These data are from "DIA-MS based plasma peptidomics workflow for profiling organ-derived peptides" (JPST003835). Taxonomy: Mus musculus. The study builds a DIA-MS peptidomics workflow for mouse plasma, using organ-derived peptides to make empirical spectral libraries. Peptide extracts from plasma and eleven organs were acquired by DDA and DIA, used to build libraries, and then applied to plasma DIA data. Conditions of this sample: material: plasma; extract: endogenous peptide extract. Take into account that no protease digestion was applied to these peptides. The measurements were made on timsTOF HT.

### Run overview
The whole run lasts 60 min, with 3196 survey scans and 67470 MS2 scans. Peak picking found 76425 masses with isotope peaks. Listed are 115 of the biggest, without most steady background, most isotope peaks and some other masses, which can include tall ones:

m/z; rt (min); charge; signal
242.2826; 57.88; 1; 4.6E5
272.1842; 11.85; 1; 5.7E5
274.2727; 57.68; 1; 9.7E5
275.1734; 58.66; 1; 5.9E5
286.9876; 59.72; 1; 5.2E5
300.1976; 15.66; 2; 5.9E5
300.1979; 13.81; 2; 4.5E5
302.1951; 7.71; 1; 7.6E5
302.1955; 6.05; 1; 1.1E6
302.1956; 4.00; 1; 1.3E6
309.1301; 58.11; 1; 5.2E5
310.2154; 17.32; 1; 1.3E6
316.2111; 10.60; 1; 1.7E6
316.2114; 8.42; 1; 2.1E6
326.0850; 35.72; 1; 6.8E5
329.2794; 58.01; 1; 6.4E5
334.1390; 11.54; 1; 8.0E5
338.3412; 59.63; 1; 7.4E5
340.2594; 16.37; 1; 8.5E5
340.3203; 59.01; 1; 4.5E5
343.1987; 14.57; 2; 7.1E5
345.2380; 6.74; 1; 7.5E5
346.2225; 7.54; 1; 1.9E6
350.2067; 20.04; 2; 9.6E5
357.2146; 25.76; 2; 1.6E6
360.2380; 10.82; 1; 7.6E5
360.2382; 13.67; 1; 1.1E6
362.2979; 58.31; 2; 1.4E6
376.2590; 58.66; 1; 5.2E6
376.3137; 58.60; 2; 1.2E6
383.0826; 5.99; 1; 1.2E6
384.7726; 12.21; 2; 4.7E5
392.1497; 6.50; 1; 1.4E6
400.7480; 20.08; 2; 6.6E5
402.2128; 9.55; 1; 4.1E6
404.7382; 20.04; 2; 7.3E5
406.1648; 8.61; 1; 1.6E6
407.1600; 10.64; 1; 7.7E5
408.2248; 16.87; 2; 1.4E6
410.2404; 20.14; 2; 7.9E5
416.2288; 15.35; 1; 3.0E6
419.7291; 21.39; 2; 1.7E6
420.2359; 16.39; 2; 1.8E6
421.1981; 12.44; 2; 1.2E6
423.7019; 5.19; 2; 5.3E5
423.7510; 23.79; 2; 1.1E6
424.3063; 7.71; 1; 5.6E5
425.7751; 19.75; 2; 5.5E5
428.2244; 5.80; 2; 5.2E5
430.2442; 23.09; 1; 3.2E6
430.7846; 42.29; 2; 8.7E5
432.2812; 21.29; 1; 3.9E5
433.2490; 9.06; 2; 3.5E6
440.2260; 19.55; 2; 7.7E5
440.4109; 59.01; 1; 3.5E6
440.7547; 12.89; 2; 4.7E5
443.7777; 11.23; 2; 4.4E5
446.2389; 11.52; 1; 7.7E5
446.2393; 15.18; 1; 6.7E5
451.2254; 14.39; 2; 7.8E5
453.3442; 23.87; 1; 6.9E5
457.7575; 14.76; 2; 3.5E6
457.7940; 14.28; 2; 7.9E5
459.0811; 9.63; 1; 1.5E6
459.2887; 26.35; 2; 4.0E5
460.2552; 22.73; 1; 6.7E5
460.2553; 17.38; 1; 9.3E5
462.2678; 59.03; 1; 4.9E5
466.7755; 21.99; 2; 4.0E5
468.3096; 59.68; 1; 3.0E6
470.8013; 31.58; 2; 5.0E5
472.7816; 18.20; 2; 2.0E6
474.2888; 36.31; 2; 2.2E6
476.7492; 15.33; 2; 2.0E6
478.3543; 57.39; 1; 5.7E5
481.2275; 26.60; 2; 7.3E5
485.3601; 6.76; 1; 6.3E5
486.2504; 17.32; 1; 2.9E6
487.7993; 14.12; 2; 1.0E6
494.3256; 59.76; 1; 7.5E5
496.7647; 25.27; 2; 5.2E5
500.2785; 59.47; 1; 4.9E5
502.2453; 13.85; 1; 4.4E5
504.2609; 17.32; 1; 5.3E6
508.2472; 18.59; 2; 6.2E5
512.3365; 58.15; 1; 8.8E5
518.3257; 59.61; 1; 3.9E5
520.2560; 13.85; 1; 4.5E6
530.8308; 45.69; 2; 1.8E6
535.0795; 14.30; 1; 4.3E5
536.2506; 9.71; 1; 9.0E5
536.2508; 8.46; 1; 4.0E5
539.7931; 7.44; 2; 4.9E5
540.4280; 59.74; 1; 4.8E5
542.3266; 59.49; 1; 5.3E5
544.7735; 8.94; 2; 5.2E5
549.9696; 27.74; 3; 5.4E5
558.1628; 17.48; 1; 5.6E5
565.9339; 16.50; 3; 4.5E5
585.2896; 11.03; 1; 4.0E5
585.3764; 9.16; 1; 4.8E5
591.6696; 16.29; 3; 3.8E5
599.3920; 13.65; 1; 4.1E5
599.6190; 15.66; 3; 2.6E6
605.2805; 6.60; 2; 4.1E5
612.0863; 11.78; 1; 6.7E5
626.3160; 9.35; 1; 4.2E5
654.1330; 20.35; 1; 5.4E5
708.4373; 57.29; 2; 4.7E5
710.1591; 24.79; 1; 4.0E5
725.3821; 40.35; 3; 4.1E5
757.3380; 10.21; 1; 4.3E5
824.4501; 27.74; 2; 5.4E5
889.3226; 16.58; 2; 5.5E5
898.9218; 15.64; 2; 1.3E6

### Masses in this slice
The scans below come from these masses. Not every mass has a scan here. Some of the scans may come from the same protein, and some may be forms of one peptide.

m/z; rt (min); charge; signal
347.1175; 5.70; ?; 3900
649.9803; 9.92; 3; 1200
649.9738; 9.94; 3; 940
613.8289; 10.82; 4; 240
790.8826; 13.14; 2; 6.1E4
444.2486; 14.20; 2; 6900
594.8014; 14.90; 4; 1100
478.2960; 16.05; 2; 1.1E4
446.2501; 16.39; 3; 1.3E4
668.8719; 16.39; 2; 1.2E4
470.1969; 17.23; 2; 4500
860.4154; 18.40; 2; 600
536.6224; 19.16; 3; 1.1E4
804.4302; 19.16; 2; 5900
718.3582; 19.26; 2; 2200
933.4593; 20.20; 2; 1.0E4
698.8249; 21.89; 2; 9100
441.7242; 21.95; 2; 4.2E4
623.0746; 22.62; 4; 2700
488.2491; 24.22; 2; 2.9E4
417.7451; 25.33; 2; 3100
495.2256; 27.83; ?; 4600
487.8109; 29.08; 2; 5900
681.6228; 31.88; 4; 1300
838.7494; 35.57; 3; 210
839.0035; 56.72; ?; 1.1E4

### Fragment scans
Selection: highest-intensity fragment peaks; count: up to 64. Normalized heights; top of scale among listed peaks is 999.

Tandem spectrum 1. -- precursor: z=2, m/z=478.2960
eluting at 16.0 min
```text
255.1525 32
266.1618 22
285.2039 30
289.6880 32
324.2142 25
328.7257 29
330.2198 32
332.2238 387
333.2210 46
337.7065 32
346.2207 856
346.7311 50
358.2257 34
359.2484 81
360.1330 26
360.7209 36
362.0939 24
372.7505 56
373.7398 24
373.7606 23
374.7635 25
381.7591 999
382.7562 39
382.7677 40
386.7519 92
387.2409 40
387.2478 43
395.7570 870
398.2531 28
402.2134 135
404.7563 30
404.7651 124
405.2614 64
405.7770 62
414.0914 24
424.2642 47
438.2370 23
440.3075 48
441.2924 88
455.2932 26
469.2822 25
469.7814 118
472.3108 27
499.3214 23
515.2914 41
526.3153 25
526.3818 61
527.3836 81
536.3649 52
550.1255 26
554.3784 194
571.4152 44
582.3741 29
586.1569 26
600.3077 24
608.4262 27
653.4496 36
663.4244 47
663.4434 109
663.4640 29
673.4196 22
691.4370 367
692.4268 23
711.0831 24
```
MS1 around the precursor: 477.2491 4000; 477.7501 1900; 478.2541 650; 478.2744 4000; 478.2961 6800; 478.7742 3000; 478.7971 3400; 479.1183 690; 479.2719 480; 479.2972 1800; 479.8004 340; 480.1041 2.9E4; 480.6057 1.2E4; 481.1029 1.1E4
Ranked matches:
1. RGVKLHVF, 0.95
Assignments: 285.2039 a3, 337.7065 b6-NH3²⁺, 346.2207 b6²⁺, 386.7519 b7-H2O²⁺, 387.2409 b7-NH3²⁺, 395.7570 b7²⁺, 402.2134 y3, 424.2642 b4-NH3, 441.2924 b4, 469.2822 precursor-H2O²⁺, 469.7814 precursor-NH3²⁺, 515.2914 y4, 526.3818 a5, 536.3649 b5-H2O, 554.3784 b5, 663.4434 a6, 673.4196 b6-H2O, 691.4370 b6

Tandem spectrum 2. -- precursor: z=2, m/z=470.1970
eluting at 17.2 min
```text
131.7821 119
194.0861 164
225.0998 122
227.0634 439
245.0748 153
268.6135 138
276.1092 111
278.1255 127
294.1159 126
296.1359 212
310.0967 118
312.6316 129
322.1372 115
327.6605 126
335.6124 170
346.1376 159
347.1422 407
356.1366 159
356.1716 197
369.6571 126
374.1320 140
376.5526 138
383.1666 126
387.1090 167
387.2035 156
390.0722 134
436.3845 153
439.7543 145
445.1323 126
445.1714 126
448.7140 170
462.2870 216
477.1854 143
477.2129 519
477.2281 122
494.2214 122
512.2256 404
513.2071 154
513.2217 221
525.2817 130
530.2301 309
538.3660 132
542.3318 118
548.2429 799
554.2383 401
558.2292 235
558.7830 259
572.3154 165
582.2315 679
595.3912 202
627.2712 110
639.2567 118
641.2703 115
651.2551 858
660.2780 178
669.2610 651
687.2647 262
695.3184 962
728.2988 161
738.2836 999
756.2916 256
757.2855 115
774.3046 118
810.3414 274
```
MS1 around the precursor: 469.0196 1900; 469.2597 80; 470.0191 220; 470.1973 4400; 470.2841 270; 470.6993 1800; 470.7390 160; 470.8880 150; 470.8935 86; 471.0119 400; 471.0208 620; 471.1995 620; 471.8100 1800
Ranked matches:
1. EDFAHSSF, 0.99
Assignments: 227.0634 b2-H2O, 245.0748 b2, 278.1255 AHS-H2O internal, 296.1359 AHS internal, 322.1372 y3-H2O, 356.1716 FAH internal, 374.1320 b3-H2O, 383.1666 AHSS internal, 445.1714 b4-H2O, 477.2129 y4, 530.2301 y5-H2O, 548.2429 y5, 582.2315 b5-H2O, 669.2610 b6-H2O, 687.2647 b6, 695.3184 y6, 756.2916 b7-H2O, 774.3046 b7, 810.3414 y7

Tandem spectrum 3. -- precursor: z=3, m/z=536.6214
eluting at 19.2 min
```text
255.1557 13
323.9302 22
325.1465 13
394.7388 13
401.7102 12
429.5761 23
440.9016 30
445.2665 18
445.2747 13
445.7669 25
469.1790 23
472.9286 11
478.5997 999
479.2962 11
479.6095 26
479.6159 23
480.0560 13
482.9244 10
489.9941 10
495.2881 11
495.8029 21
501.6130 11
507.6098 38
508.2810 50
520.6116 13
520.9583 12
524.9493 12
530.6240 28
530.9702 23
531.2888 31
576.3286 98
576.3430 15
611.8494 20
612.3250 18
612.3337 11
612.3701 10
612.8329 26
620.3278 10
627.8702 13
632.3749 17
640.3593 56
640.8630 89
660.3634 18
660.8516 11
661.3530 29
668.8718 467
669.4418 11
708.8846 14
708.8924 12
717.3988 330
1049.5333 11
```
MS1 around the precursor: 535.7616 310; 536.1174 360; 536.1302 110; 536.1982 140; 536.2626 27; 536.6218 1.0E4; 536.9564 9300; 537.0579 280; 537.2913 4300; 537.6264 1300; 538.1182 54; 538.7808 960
Ranked matches:
1. SSPGGAYVTRSSAVRL, 0.99
Assignments: 394.7388 y7²⁺, 445.2665 y8²⁺, 478.5997 y14³⁺, 507.6098 y15³⁺, 530.6240 precursor-H2O³⁺, 576.3286 y10²⁺, 611.8494 y11²⁺, 632.3749 y6, 640.3593 y12²⁺, 660.3634 y13-NH3²⁺, 668.8718 y13²⁺, 708.8846 y14-NH3²⁺, 717.3988 y14²⁺

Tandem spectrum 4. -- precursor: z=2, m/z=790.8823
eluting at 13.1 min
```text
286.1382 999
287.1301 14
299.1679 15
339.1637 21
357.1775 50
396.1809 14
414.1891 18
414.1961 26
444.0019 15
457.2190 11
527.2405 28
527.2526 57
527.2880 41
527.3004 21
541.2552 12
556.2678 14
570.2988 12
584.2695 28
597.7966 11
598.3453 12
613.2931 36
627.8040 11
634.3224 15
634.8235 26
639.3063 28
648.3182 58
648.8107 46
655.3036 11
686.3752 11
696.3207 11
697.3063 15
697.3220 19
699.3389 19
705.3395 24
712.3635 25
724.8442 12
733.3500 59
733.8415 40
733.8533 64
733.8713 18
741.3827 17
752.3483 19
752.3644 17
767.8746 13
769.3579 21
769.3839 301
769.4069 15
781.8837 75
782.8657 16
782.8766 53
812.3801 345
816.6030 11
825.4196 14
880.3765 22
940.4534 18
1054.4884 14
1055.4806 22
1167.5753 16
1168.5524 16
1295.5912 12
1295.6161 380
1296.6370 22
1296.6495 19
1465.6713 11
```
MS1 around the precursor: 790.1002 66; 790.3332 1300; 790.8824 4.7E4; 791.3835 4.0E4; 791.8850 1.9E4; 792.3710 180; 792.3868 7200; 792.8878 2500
Ranked matches:
1. SPTAGIGDEEHQQIV, 0.90
Assignments: 286.1382 b3, 339.1637 b4-H2O, 357.1775 b4, 396.1809 b5-H2O, 414.1961 b5, 527.2880 b6, 639.3063 y12-H2O²⁺, 648.3182 y12²⁺, 699.3389 b8, 781.8837 precursor-H2O²⁺, 1054.4884 y9, 1167.5753 y10, 1295.6161 y12

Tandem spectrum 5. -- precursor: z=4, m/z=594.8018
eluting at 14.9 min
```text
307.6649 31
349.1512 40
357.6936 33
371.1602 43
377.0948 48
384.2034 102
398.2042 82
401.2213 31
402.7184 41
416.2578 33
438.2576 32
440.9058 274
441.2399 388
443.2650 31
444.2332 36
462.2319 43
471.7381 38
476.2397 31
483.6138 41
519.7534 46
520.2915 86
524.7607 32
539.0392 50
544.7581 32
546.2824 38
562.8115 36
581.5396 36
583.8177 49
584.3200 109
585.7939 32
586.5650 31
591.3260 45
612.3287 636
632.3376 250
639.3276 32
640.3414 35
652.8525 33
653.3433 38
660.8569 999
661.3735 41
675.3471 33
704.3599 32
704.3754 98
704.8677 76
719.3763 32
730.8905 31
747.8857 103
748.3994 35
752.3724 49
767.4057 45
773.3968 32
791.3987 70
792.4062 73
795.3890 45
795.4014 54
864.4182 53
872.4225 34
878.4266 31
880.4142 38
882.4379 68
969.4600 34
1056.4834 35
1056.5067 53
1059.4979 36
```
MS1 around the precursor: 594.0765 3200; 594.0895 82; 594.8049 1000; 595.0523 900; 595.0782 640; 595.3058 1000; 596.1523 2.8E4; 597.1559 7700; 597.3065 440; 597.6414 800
Ranked matches:
1. STSRSLYSSSPGGAYVTRSSAVR, 0.90
Assignments: 307.6649 b6-H2O²⁺, 349.1512 GGAY internal, 398.2042 b7²⁺, 438.2576 y8²⁺, 440.9058 y13³⁺, 441.2399 y13³⁺ isotope, 519.7534 b10-H2O²⁺, 520.2915 RSLY internal, 583.8177 y11²⁺, 612.3287 y12²⁺, 632.3376 b6, 660.8569 y13²⁺, 704.3754 y14²⁺, 747.8857 y15²⁺, 767.4057 a7, 791.3987 y16²⁺, 795.4014 b7, 864.4182 b8-H2O, 882.4379 b8, 969.4600 b9, 1056.5067 b10

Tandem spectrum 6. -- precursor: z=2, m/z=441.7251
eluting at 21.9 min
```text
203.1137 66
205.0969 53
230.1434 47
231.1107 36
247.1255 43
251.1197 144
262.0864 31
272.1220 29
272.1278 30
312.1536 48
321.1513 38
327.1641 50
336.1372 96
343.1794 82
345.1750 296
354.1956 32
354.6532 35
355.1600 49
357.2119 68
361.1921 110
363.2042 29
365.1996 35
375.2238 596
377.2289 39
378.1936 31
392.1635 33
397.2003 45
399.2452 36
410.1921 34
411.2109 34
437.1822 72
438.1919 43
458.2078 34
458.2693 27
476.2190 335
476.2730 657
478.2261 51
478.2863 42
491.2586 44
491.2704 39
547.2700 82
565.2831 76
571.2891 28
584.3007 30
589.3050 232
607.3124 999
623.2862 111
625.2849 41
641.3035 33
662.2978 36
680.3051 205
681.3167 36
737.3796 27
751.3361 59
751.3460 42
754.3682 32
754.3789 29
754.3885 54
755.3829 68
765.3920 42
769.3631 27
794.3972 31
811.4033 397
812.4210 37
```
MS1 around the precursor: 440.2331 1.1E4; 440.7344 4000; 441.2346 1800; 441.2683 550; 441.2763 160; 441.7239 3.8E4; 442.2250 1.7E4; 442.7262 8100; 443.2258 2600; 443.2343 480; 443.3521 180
Ranked matches:
1. AGFMTKDL, 0.99
Assignments: 205.0969 GF internal, 247.1255 y2, 327.1641 TKD-H2O internal, 336.1372 GFM internal, 343.1794 MTK-H2O internal, 345.1750 TKD internal, 357.2119 y3-H2O, 361.1921 MTK internal, 375.2238 y3, 397.2003 y7-H2O²⁺, 437.1822 GFMT internal, 476.2190 MTKD internal, 476.2730 y4, 589.3050 y5-H2O, 607.3124 y5, 751.3460 b7, 754.3789 y6, 811.4033 y7

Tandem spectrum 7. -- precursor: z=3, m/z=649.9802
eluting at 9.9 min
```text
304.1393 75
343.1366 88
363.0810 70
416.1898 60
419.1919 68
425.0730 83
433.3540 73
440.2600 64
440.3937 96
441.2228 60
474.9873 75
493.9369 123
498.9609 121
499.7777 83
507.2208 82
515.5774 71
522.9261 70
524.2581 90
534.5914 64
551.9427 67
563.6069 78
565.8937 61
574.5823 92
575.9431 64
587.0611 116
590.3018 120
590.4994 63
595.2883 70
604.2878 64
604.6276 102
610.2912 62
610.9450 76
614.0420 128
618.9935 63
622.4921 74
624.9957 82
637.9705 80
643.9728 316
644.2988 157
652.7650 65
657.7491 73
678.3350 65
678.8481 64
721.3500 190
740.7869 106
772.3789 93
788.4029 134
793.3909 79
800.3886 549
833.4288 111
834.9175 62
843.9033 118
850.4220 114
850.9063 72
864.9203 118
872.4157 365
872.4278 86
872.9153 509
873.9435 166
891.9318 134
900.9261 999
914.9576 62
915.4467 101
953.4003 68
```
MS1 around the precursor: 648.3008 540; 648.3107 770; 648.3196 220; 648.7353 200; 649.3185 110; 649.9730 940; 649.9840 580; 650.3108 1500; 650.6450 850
Ranked matches:
1. FGGSGTSSRPSSNRSYVTT, 0.90
Assignments: 419.1919 b9²⁺, 507.2208 b6, 643.9728 precursor-H2O³⁺, 644.2988 precursor-NH3³⁺, 721.3500 y13²⁺, 800.3886 y15²⁺, 843.9033 y16²⁺, 872.4157 y17²⁺, 872.9153 y17²⁺ isotope, 900.9261 y18²⁺

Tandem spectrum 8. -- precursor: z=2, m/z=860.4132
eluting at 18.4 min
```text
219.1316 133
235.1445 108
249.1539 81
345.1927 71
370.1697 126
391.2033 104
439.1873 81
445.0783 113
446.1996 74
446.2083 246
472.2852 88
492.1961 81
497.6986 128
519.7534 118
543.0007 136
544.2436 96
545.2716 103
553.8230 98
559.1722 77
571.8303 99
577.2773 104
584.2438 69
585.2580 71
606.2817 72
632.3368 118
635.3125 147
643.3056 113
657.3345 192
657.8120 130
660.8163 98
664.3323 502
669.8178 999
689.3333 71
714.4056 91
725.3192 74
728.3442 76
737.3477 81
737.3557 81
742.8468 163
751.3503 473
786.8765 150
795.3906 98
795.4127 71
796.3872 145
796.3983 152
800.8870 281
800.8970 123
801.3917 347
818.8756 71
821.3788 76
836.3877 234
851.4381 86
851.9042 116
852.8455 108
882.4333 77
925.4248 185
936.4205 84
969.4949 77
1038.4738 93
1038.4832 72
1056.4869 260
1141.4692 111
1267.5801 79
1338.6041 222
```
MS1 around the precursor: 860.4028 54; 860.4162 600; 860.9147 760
Compared with scan 5, the neutral mass is about 656.37 Da lighter. The peaks in common include that scan's b6, b7, b8 and b10.
Ranked matches:
1. STSRSLYSSSPGGAYVT, 0.99
Assignments: 219.1316 y2, 446.1996 PGGAY internal, 519.7534 b10-H2O²⁺, 545.2716 PGGAYV internal, 577.2773 b11²⁺, 632.3368 b6, 660.8163 b14-H2O²⁺, 664.3323 y7, 669.8178 b14²⁺, 742.8468 b15-NH3²⁺, 751.3503 y8, 795.3906 b7, 800.8870 b16²⁺, 801.3917 b16²⁺ isotope, 851.9042 precursor-NH3²⁺, 882.4333 b8, 925.4248 y10, 1038.4832 b10-H2O, 1056.4869 b10, 1267.5801 b13, 1338.6041 b14

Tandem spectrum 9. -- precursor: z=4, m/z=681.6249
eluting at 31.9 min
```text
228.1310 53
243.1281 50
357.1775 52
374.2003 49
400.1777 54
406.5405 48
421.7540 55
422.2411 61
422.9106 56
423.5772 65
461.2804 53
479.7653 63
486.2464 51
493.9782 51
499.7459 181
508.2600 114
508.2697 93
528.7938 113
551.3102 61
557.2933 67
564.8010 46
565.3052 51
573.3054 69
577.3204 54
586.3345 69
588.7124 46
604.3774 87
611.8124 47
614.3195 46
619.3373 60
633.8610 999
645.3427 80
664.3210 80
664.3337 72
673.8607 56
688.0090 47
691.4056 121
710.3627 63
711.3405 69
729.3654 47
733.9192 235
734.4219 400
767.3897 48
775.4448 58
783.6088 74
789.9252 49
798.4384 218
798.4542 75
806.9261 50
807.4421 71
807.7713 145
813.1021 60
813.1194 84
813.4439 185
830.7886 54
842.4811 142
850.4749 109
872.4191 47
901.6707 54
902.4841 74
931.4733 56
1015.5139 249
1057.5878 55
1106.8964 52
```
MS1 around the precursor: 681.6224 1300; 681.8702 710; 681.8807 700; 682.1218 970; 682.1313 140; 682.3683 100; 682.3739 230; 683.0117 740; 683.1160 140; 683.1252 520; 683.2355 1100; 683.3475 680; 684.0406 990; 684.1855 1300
Ranked matches:
1. SSLNLRETNLESLPLVDTHSKRTL, 0.90
Assignments: 357.1775 NLE internal, 422.9106 y11³⁺, 499.7459 b9-NH3²⁺, 508.2600 b9²⁺, 528.7938 y9²⁺, 564.8010 b10²⁺, 565.3052 b10²⁺ isotope, 604.3774 y5, 633.8610 y11²⁺, 664.3337 b12-NH3²⁺, 733.9192 y13²⁺, 734.4219 y13²⁺ isotope, 789.9252 y14-NH3²⁺, 798.4384 y14²⁺, 842.4811 y7, 850.4749 y22³⁺, 1015.5139 b9

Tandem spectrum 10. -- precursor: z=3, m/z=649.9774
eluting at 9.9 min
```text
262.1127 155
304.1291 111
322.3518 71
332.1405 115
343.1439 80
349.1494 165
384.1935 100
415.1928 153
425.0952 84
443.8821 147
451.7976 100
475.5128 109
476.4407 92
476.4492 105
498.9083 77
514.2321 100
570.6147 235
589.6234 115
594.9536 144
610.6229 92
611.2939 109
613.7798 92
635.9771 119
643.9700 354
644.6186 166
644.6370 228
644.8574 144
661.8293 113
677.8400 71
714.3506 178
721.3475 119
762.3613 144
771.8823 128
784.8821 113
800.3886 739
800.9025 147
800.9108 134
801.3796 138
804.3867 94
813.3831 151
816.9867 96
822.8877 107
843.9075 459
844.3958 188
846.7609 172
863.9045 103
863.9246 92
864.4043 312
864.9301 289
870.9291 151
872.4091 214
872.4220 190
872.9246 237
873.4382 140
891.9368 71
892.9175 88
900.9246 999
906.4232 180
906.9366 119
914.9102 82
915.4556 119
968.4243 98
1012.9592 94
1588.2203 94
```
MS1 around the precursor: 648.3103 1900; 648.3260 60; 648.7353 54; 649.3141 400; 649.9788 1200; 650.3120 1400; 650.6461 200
The same precursor as scan 7 and at about the same time. Recurring here: scan 7's y13²⁺, y15²⁺, y16²⁺, y17²⁺ and y18²⁺.
Ranked matches:
1. FGGSGTSSRPSSNRSYVTT, 0.90
Assignments: 349.1494 b4, 643.9700 precursor-H2O³⁺, 677.8400 y12²⁺, 721.3475 y13²⁺, 771.8823 y14²⁺, 800.3886 y15²⁺, 843.9075 y16²⁺, 863.9045 y17-NH3²⁺, 864.4043 b17²⁺, 872.4220 y17²⁺, 872.9246 y17²⁺ isotope, 891.9368 y18-H2O²⁺, 900.9246 y18²⁺, 906.4232 b18-NH3²⁺

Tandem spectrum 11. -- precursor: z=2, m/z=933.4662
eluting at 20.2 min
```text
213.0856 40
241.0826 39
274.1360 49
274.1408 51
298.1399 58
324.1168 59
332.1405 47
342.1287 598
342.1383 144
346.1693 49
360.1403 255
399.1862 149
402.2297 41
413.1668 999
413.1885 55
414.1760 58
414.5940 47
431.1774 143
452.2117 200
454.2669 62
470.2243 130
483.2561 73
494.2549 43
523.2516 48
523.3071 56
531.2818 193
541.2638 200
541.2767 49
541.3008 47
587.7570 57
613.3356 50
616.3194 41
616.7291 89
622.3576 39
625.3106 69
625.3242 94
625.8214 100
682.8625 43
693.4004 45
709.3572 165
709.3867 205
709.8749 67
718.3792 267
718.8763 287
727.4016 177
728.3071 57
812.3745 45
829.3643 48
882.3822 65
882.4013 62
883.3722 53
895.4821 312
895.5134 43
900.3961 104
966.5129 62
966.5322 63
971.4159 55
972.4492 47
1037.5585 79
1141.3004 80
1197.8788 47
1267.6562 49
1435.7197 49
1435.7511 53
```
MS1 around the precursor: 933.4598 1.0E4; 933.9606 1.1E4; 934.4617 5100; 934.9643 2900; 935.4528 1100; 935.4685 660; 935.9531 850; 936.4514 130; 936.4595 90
Ranked matches:
1. [Acetyl]-SETAPAETAAPAPVEKSPA, 0.99
Assignments: 241.0826 b2-H2O, 274.1408 y3, 298.1399 PAE internal, 332.1405 a3, 342.1287 b3-H2O, 360.1403 b3, 399.1862 ETAP internal, 402.2297 y4, 413.1668 b4-H2O, 431.1774 b4, 454.2669 PVEK internal, 470.2243 PAETA internal, 531.2818 y5, 541.2638 PAETAA internal, 541.3008 PVEKS internal, 622.3576 PAPVEK internal, 625.3242 y13-H2O²⁺, 625.8214 y13-NH3²⁺, 709.3572 y15-H2O²⁺, 709.3867 y7-H2O, 709.8749 y15-NH3²⁺, 718.3792 y15²⁺, 718.8763 y15²⁺ isotope, 727.4016 y7, 728.3071 b7, 829.3643 b8, 882.3822 b9-H2O, 895.4821 y9, 900.3961 b9, 966.5322 y10, 971.4159 b10, 1037.5585 y11, 1267.6562 y13, 1435.7511 y15

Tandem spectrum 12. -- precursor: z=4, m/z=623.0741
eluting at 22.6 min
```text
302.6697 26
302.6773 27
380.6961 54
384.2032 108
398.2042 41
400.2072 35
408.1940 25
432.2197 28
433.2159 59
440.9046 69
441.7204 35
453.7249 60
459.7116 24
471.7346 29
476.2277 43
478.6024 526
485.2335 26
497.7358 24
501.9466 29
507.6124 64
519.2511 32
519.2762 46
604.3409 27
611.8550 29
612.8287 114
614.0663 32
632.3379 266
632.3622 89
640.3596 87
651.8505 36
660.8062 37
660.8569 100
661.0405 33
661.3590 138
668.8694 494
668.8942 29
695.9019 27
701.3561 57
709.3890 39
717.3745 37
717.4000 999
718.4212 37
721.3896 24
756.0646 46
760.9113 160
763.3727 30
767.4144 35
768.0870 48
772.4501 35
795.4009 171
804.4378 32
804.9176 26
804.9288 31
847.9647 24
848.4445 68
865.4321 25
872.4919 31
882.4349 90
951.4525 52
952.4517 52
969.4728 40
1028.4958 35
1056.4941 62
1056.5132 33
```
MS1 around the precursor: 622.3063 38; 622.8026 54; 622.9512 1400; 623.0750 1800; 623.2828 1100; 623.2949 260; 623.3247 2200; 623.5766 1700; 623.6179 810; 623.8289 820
Relative to scan 5, this peptide measures about 113.09 Da heavier. The peaks in common include that scan's b6, b7, b7²⁺, b8, b9 and b10. Moved by the same mass, divided by the ion's charge: that scan's y11²⁺ to 640.3596 (y12²⁺ here), y12²⁺ to 668.8694 (y13²⁺ here), y13²⁺ to 717.4000 (y14²⁺ here), y13³⁺ to 478.6024 (y14³⁺ here), y14²⁺ to 760.9113 (y15²⁺ here).
Ranked matches:
1. STSRSLYSSSPGGAYVTRSSAVRL, 0.90
Assignments: 398.2042 b7²⁺, 432.2197 b4, 441.7204 b8²⁺, 476.2277 b9-H2O²⁺, 478.6024 y14³⁺, 485.2335 b9²⁺, 507.6124 y15³⁺, 519.2511 b5, 604.3409 a6, 611.8550 y11²⁺, 632.3379 b6, 632.3622 y6, 640.3596 y12²⁺, 660.8062 b14-H2O²⁺, 668.8694 y13²⁺, 717.4000 y14²⁺, 760.9113 y15²⁺, 795.4009 b7, 804.4378 y16²⁺, 872.4919 y8-NH3, 882.4349 b8, 951.4525 b9-H2O, 952.4517 b9-NH3, 969.4728 b9, 1028.4958 a10, 1056.4941 b10

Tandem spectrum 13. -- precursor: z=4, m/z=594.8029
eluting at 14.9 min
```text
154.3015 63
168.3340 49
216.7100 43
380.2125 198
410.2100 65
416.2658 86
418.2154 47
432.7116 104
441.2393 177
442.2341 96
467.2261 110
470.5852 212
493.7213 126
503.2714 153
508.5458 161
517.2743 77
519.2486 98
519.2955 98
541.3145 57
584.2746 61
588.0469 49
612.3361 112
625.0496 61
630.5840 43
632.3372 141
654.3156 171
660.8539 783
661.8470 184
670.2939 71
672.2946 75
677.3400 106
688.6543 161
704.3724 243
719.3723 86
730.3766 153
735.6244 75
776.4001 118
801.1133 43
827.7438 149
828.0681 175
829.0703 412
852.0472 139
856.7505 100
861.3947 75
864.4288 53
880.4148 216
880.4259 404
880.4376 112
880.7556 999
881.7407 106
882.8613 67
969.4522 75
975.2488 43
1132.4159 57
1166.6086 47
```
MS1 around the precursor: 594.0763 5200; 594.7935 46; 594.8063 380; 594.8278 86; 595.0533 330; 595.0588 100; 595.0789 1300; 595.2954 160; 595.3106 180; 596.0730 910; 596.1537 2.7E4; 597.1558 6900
The same precursor as scan 5 and at about the same time. Shared peaks include that scan's b6, b9, y12²⁺, y13²⁺ and y14²⁺.
Ranked matches:
1. STSRSLYSSSPGGAYVTRSSAVR, 0.90
Assignments: 380.2125 y7-NH3²⁺, 432.7116 b8-H2O²⁺, 519.2486 b5, 519.2955 y5, 612.3361 y12²⁺, 632.3372 b6, 660.8539 y13²⁺, 704.3724 y14²⁺, 864.4288 b8-H2O, 969.4522 b9, 1166.6086 y11

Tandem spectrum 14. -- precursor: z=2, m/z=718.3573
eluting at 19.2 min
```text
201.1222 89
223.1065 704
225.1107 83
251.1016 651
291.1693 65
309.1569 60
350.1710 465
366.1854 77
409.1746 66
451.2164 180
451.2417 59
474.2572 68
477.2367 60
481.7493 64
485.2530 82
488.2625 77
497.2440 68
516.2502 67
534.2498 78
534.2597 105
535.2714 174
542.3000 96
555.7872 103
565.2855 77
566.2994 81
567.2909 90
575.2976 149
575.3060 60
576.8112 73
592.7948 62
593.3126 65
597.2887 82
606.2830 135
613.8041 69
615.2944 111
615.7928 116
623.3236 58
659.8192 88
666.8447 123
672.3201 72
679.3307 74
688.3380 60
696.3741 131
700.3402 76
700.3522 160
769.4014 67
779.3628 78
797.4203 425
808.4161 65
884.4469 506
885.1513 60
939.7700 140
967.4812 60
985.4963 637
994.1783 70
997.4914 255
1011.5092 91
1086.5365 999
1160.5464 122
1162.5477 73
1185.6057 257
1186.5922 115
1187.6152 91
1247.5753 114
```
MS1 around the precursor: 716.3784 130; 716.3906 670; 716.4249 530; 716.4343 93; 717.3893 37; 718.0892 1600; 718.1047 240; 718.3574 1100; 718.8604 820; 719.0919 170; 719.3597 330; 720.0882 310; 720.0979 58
Ranked matches:
1. SYVTTSTRTYSLG, 0.99
Assignments: 201.1222 VT internal, 223.1065 a2, 251.1016 b2, 350.1710 b3, 451.2164 b4, 534.2597 b5-H2O, 535.2714 y10-NH3²⁺, 593.3126 y11²⁺, 615.2944 b11-H2O²⁺, 615.7928 b11-NH3²⁺, 672.3201 b12-NH3²⁺, 679.3307 y6-NH3, 696.3741 y6, 797.4203 y7, 884.4469 y8, 967.4812 y9-H2O, 985.4963 y9, 997.4914 b9, 1086.5365 y10, 1160.5464 b10, 1185.6057 y11, 1247.5753 b11

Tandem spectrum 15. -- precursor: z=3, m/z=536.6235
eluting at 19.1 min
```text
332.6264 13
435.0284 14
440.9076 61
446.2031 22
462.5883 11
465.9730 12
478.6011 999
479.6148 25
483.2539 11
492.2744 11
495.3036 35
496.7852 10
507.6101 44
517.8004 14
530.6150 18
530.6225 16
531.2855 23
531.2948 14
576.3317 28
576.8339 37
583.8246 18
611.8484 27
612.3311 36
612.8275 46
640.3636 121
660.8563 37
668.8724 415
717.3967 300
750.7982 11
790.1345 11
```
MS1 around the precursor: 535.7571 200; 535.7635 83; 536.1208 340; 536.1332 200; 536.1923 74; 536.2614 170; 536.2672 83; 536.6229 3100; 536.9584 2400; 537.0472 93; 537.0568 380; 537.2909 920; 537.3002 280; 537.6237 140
Same precursor as scan 3 and at about the same time. The peaks in common include that scan's y10²⁺, y11²⁺, y12²⁺, y13²⁺, y14²⁺, y14³⁺ and y15³⁺.
Ranked matches:
1. SSPGGAYVTRSSAVRL, 0.90
Assignments: 446.2031 PGGAY internal, 478.6011 y14³⁺, 507.6101 y15³⁺, 530.6150 precursor-H2O³⁺, 576.3317 y10²⁺, 576.8339 y10²⁺ isotope, 611.8484 y11²⁺, 640.3636 y12²⁺, 668.8724 y13²⁺, 717.3967 y14²⁺

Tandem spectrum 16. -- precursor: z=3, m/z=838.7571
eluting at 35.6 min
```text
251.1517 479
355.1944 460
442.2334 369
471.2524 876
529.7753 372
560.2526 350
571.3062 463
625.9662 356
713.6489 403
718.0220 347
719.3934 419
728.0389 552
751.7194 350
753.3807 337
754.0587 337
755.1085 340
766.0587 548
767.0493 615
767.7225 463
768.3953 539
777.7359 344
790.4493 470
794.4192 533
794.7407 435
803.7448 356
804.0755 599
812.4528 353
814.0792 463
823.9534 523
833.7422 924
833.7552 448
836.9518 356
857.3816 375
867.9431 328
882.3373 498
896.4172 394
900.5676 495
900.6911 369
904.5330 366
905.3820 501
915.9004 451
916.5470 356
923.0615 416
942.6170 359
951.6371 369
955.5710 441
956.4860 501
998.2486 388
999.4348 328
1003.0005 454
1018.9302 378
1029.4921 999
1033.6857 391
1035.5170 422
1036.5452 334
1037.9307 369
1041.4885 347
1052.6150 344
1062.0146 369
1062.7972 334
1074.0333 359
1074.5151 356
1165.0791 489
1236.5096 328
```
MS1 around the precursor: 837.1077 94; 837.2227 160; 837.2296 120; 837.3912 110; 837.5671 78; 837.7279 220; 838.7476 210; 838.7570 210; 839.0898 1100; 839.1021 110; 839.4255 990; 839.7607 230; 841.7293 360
Ranked matches:
1. SVAAKNLQEAEEWYKSKFADLS, 0.60
Assignments: 471.2524 b9²⁺, 529.7753 y9²⁺, 571.3062 b11²⁺, 812.4528 b8, 1029.4921 y17²⁺

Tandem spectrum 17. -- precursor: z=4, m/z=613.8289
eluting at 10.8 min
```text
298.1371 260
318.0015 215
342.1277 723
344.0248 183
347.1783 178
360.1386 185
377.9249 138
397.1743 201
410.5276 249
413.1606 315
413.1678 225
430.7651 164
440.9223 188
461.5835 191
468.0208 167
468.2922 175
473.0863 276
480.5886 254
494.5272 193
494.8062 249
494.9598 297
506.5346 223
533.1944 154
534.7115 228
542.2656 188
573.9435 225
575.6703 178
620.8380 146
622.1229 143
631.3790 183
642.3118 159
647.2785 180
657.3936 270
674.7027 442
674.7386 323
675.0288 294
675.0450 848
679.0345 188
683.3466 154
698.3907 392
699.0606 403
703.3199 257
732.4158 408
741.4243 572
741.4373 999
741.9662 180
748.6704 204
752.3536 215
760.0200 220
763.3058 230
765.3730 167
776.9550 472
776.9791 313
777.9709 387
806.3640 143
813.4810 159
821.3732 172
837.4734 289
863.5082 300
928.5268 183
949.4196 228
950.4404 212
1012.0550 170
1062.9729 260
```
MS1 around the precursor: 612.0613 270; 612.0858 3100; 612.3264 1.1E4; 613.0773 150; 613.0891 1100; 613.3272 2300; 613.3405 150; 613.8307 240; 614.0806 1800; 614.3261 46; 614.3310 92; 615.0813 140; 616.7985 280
Ranked matches:
1. [Acetyl]-SETAPAETAAPAPVEKSPAKKKTT, 0.90
Assignments: 298.1371 PAE internal, 342.1277 b3-H2O, 360.1386 b3, 413.1678 b4-H2O, 430.7651 y8²⁺, 494.8062 y9²⁺, 575.6703 y17³⁺, 657.3936 y12²⁺, 674.7027 y20³⁺, 698.3907 y21³⁺, 741.4373 y14²⁺, 776.9550 y15²⁺

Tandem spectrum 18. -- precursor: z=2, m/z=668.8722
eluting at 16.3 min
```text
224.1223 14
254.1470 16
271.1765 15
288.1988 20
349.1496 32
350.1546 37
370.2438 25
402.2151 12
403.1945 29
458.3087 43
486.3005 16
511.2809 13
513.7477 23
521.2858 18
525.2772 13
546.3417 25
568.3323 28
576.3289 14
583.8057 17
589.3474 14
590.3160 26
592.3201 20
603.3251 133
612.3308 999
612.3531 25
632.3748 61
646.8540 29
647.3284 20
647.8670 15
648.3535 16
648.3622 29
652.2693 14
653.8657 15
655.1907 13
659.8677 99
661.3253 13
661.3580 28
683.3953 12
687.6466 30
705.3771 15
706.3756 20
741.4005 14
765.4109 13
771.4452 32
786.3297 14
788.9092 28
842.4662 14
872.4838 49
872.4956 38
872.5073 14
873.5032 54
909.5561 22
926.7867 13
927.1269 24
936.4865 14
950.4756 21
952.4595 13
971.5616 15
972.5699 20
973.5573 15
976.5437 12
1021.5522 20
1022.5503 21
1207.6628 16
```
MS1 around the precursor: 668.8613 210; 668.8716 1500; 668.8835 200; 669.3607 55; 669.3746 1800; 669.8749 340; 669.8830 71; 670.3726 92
Ranked matches:
1. GGAYVTRSSAVRL, 0.99
Assignments: 271.1765 y2-NH3, 288.1988 y2, 349.1496 b4, 370.2438 y3-NH3, 458.3087 y4, 525.2772 b11²⁺, 576.3289 y10²⁺, 603.3251 b12²⁺, 632.3748 y6, 659.8677 precursor-H2O²⁺, 705.3771 b7, 771.4452 y7-NH3, 872.4956 y8-NH3, 950.4756 b10, 971.5616 y9-NH3

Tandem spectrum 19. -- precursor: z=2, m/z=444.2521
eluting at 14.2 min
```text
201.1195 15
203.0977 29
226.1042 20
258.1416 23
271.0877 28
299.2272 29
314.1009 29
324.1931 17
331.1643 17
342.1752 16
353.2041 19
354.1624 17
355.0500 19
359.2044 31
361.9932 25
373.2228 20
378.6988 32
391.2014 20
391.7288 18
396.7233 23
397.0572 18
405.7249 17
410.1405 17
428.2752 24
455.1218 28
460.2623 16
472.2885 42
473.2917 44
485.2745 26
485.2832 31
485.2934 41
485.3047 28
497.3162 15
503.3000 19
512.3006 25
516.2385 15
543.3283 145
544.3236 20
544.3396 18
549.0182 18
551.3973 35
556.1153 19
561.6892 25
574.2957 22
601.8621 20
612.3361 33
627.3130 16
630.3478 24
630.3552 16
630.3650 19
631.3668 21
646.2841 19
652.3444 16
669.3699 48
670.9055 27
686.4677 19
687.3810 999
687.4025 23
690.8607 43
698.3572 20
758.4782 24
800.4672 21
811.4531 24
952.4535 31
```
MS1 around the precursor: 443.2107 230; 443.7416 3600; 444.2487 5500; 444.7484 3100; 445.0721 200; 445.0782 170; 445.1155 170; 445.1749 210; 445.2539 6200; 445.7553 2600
Ranked matches:
1. SLGSALRPS, 0.98
Assignments: 201.1195 b2, 258.1416 b3, 342.1752 y3-NH3, 359.2044 y3, 391.7288 b8²⁺, 472.2885 y4, 543.3283 y5, 612.3361 y6-H2O, 630.3552 y6, 669.3699 y7-H2O, 687.3810 y7, 800.4672 y8

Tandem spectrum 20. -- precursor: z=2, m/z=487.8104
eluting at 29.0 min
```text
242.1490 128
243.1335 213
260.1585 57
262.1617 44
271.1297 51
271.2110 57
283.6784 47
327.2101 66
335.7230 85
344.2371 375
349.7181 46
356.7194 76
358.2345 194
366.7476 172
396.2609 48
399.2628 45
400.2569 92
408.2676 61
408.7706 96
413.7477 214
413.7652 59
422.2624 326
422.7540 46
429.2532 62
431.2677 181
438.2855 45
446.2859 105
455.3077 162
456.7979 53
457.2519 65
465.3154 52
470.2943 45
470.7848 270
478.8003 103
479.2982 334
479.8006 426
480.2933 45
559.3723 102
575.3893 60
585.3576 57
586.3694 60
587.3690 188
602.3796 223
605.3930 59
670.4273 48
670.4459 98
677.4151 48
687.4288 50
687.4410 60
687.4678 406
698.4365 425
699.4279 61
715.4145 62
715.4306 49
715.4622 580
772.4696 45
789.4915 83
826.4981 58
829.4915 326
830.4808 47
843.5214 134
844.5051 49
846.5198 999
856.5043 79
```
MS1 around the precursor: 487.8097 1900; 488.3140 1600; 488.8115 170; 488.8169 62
Ranked matches:
1. KGLRFIQL, 0.95
Assignments: 242.1490 y2-H2O, 243.1335 y2-NH3, 260.1585 y2, 271.2110 a3, 349.7181 b6-NH3²⁺, 358.2345 b6²⁺, 413.7477 b7-NH3²⁺, 422.2624 b7²⁺, 438.2855 b4-NH3, 455.3077 b4, 478.8003 precursor-H2O²⁺, 479.2982 precursor-NH3²⁺, 585.3576 b5-NH3, 602.3796 b5, 687.4678 a6, 698.4365 b6-NH3, 715.4622 b6, 772.4696 y6-NH3, 789.4915 y6, 826.4981 b7-NH3, 829.4915 y7-NH3, 843.5214 b7, 846.5198 y7

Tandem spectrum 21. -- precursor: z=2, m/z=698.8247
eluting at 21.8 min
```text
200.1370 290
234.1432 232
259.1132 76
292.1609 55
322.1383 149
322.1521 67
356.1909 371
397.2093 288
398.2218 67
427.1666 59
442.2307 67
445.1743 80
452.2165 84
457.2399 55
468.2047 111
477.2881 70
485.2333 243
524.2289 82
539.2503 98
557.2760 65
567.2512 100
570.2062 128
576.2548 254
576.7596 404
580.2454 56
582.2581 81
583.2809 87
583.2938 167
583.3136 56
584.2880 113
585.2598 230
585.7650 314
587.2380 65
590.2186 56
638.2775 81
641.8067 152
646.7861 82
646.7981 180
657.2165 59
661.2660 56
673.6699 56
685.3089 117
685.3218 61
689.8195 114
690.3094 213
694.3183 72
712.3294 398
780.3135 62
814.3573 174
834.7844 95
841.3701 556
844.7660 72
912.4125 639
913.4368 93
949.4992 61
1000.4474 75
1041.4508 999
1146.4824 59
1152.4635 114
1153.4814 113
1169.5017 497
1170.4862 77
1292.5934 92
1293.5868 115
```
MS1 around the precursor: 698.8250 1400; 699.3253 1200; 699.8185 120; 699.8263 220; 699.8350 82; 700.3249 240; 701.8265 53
Ranked matches:
1. NLQEAEEWYKS, 0.99
Assignments: 200.1370 a2, 234.1432 y2, 356.1909 b3, 397.2093 y3, 442.2307 LQEA internal, 445.1743 EEW internal, 457.2399 a4, 468.2047 b4-NH3, 485.2333 b4, 539.2503 b5-NH3, 576.2548 y9-H2O²⁺, 583.2938 y4, 585.2598 y9²⁺, 585.7650 y9²⁺ isotope, 641.8067 y10²⁺, 685.3089 b6, 689.8195 precursor-H2O²⁺, 690.3094 precursor-NH3²⁺, 694.3183 y5-H2O, 712.3294 y5, 814.3573 b7, 841.3701 y6, 912.4125 y7, 1000.4474 b8, 1041.4508 y8, 1146.4824 b9-NH3, 1152.4635 y9-NH3, 1169.5017 y9

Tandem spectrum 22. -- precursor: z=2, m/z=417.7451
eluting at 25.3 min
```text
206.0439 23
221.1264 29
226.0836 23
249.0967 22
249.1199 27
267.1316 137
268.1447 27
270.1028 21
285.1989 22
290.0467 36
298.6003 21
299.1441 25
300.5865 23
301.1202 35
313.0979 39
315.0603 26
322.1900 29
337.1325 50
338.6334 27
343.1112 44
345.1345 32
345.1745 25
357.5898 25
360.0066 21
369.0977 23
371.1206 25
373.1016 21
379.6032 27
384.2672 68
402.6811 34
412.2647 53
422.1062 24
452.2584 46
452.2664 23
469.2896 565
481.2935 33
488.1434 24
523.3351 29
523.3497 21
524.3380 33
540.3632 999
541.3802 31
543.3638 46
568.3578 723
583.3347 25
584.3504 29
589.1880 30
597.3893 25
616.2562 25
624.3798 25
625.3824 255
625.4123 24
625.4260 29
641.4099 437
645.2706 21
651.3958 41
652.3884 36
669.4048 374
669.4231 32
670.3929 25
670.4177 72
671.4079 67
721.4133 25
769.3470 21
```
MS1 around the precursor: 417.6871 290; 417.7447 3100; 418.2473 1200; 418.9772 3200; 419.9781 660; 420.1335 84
Ranked matches:
1. RGVVGVTF, 0.80
Assignments: 249.1199 y2-H2O, 267.1316 y2, 285.1989 a3, 412.2647 b4, 452.2584 b5-NH3, 469.2896 b5, 540.3632 a6, 568.3578 b6, 641.4099 a7, 651.3958 b7-H2O, 652.3884 b7-NH3, 669.4048 b7

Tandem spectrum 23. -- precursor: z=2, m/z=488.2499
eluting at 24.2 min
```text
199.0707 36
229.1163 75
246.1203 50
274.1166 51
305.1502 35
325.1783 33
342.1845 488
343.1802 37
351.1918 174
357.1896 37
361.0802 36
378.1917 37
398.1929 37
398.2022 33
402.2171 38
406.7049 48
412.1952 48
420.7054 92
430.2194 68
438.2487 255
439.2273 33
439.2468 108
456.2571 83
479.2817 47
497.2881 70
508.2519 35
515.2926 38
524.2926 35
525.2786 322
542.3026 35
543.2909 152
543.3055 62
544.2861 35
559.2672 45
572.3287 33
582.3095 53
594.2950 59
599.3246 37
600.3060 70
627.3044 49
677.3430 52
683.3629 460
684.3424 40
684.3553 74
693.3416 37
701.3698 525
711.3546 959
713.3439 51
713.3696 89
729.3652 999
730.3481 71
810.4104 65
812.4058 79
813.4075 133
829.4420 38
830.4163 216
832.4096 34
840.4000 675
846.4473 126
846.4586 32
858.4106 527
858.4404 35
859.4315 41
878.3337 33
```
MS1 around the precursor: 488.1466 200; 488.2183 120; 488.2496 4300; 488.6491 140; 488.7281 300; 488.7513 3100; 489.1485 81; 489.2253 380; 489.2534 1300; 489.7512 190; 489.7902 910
Ranked matches:
1. EGLRSWEV, 0.98
Assignments: 229.1163 y2-H2O, 274.1166 SW internal, 420.7054 b7-H2O²⁺, 430.2194 RSW internal, 438.2487 b4-H2O, 439.2273 b4-NH3, 456.2571 b4, 515.2926 a5, 525.2786 b5-H2O, 543.2909 b5, 543.3055 LRSW internal, 701.3698 a6, 711.3546 b6-H2O, 729.3652 b6, 830.4163 a7, 840.4000 b7-H2O, 846.4473 y7, 858.4106 b7

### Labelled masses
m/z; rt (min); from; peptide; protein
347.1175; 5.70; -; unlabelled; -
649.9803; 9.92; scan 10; FGGSGTSSRPSSNRSYVTT; Vim
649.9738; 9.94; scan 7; FGGSGTSSRPSSNRSYVTT; Vim
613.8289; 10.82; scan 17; [Acetyl]-SETAPAETAAPAPVEKSPAKKKTT; H1-5
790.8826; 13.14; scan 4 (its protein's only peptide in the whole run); SPTAGIGDEEHQQIV; Insyn2a (rests on one peptide)
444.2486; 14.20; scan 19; SLGSALRPS; Vim
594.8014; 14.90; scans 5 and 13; STSRSLYSSSPGGAYVTRSSAVR; Vim
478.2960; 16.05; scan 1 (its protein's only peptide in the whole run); RGVKLHVF; Arhgef3 (rests on one peptide)
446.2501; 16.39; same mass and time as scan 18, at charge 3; GGAYVTRSSAVRL; Vim
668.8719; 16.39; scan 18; GGAYVTRSSAVRL; Vim
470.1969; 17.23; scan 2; EDFAHSSF; Idh1
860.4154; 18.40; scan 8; STSRSLYSSSPGGAYVT; Vim
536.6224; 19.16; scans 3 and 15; SSPGGAYVTRSSAVRL; Vim
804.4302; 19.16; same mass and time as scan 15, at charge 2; SSPGGAYVTRSSAVRL; Vim
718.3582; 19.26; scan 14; SYVTTSTRTYSLG; Vim
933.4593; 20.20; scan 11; [Acetyl]-SETAPAETAAPAPVEKSPA; H1-5
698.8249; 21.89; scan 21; NLQEAEEWYKS; Vim (or a close relative)
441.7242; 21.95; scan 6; AGFMTKDL; Idh1
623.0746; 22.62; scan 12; STSRSLYSSSPGGAYVTRSSAVRL; Vim
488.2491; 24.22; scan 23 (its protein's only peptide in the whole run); EGLRSWEV; Fra10ac1 (rests on one peptide)
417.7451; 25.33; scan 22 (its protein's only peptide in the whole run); RGVVGVTF (uncertain); Tulp4, if the peptide is right (rests on one peptide)
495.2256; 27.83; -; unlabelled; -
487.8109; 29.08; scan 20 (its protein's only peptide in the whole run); KGLRFIQL; Capn7 (rests on one peptide)
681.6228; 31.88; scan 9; SSLNLRETNLESLPLVDTHSKRTL; Vim
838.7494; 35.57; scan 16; SVAAKNLQEAEEWYKSKFADLS (uncertain); Vim, if the peptide is right
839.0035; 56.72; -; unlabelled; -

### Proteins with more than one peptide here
- Scans 2 and 6: 2 peptides of Isocitrate dehydrogenase [NADP] cytoplasmic (Idh1, O88844). These scans cover residues 190-197 and 369-376 of its 414 residues.
- Scans 3, 5, 7, 8, 9, 10, 12, 13, 14, 15, 18, 19 and 21: 10 peptides of Vimentin (Vim, P20152). These scans cover residues 15-70, 283-293 and 419-442 of its 466 residues. 1 of the peptides could also come from a close relative. Scan 16 may belong here too.
- Scans 11 and 17: 2 peptides of Histone H1.5 (H1-5, P43276). These scans cover residues 2-25 of its 223 residues.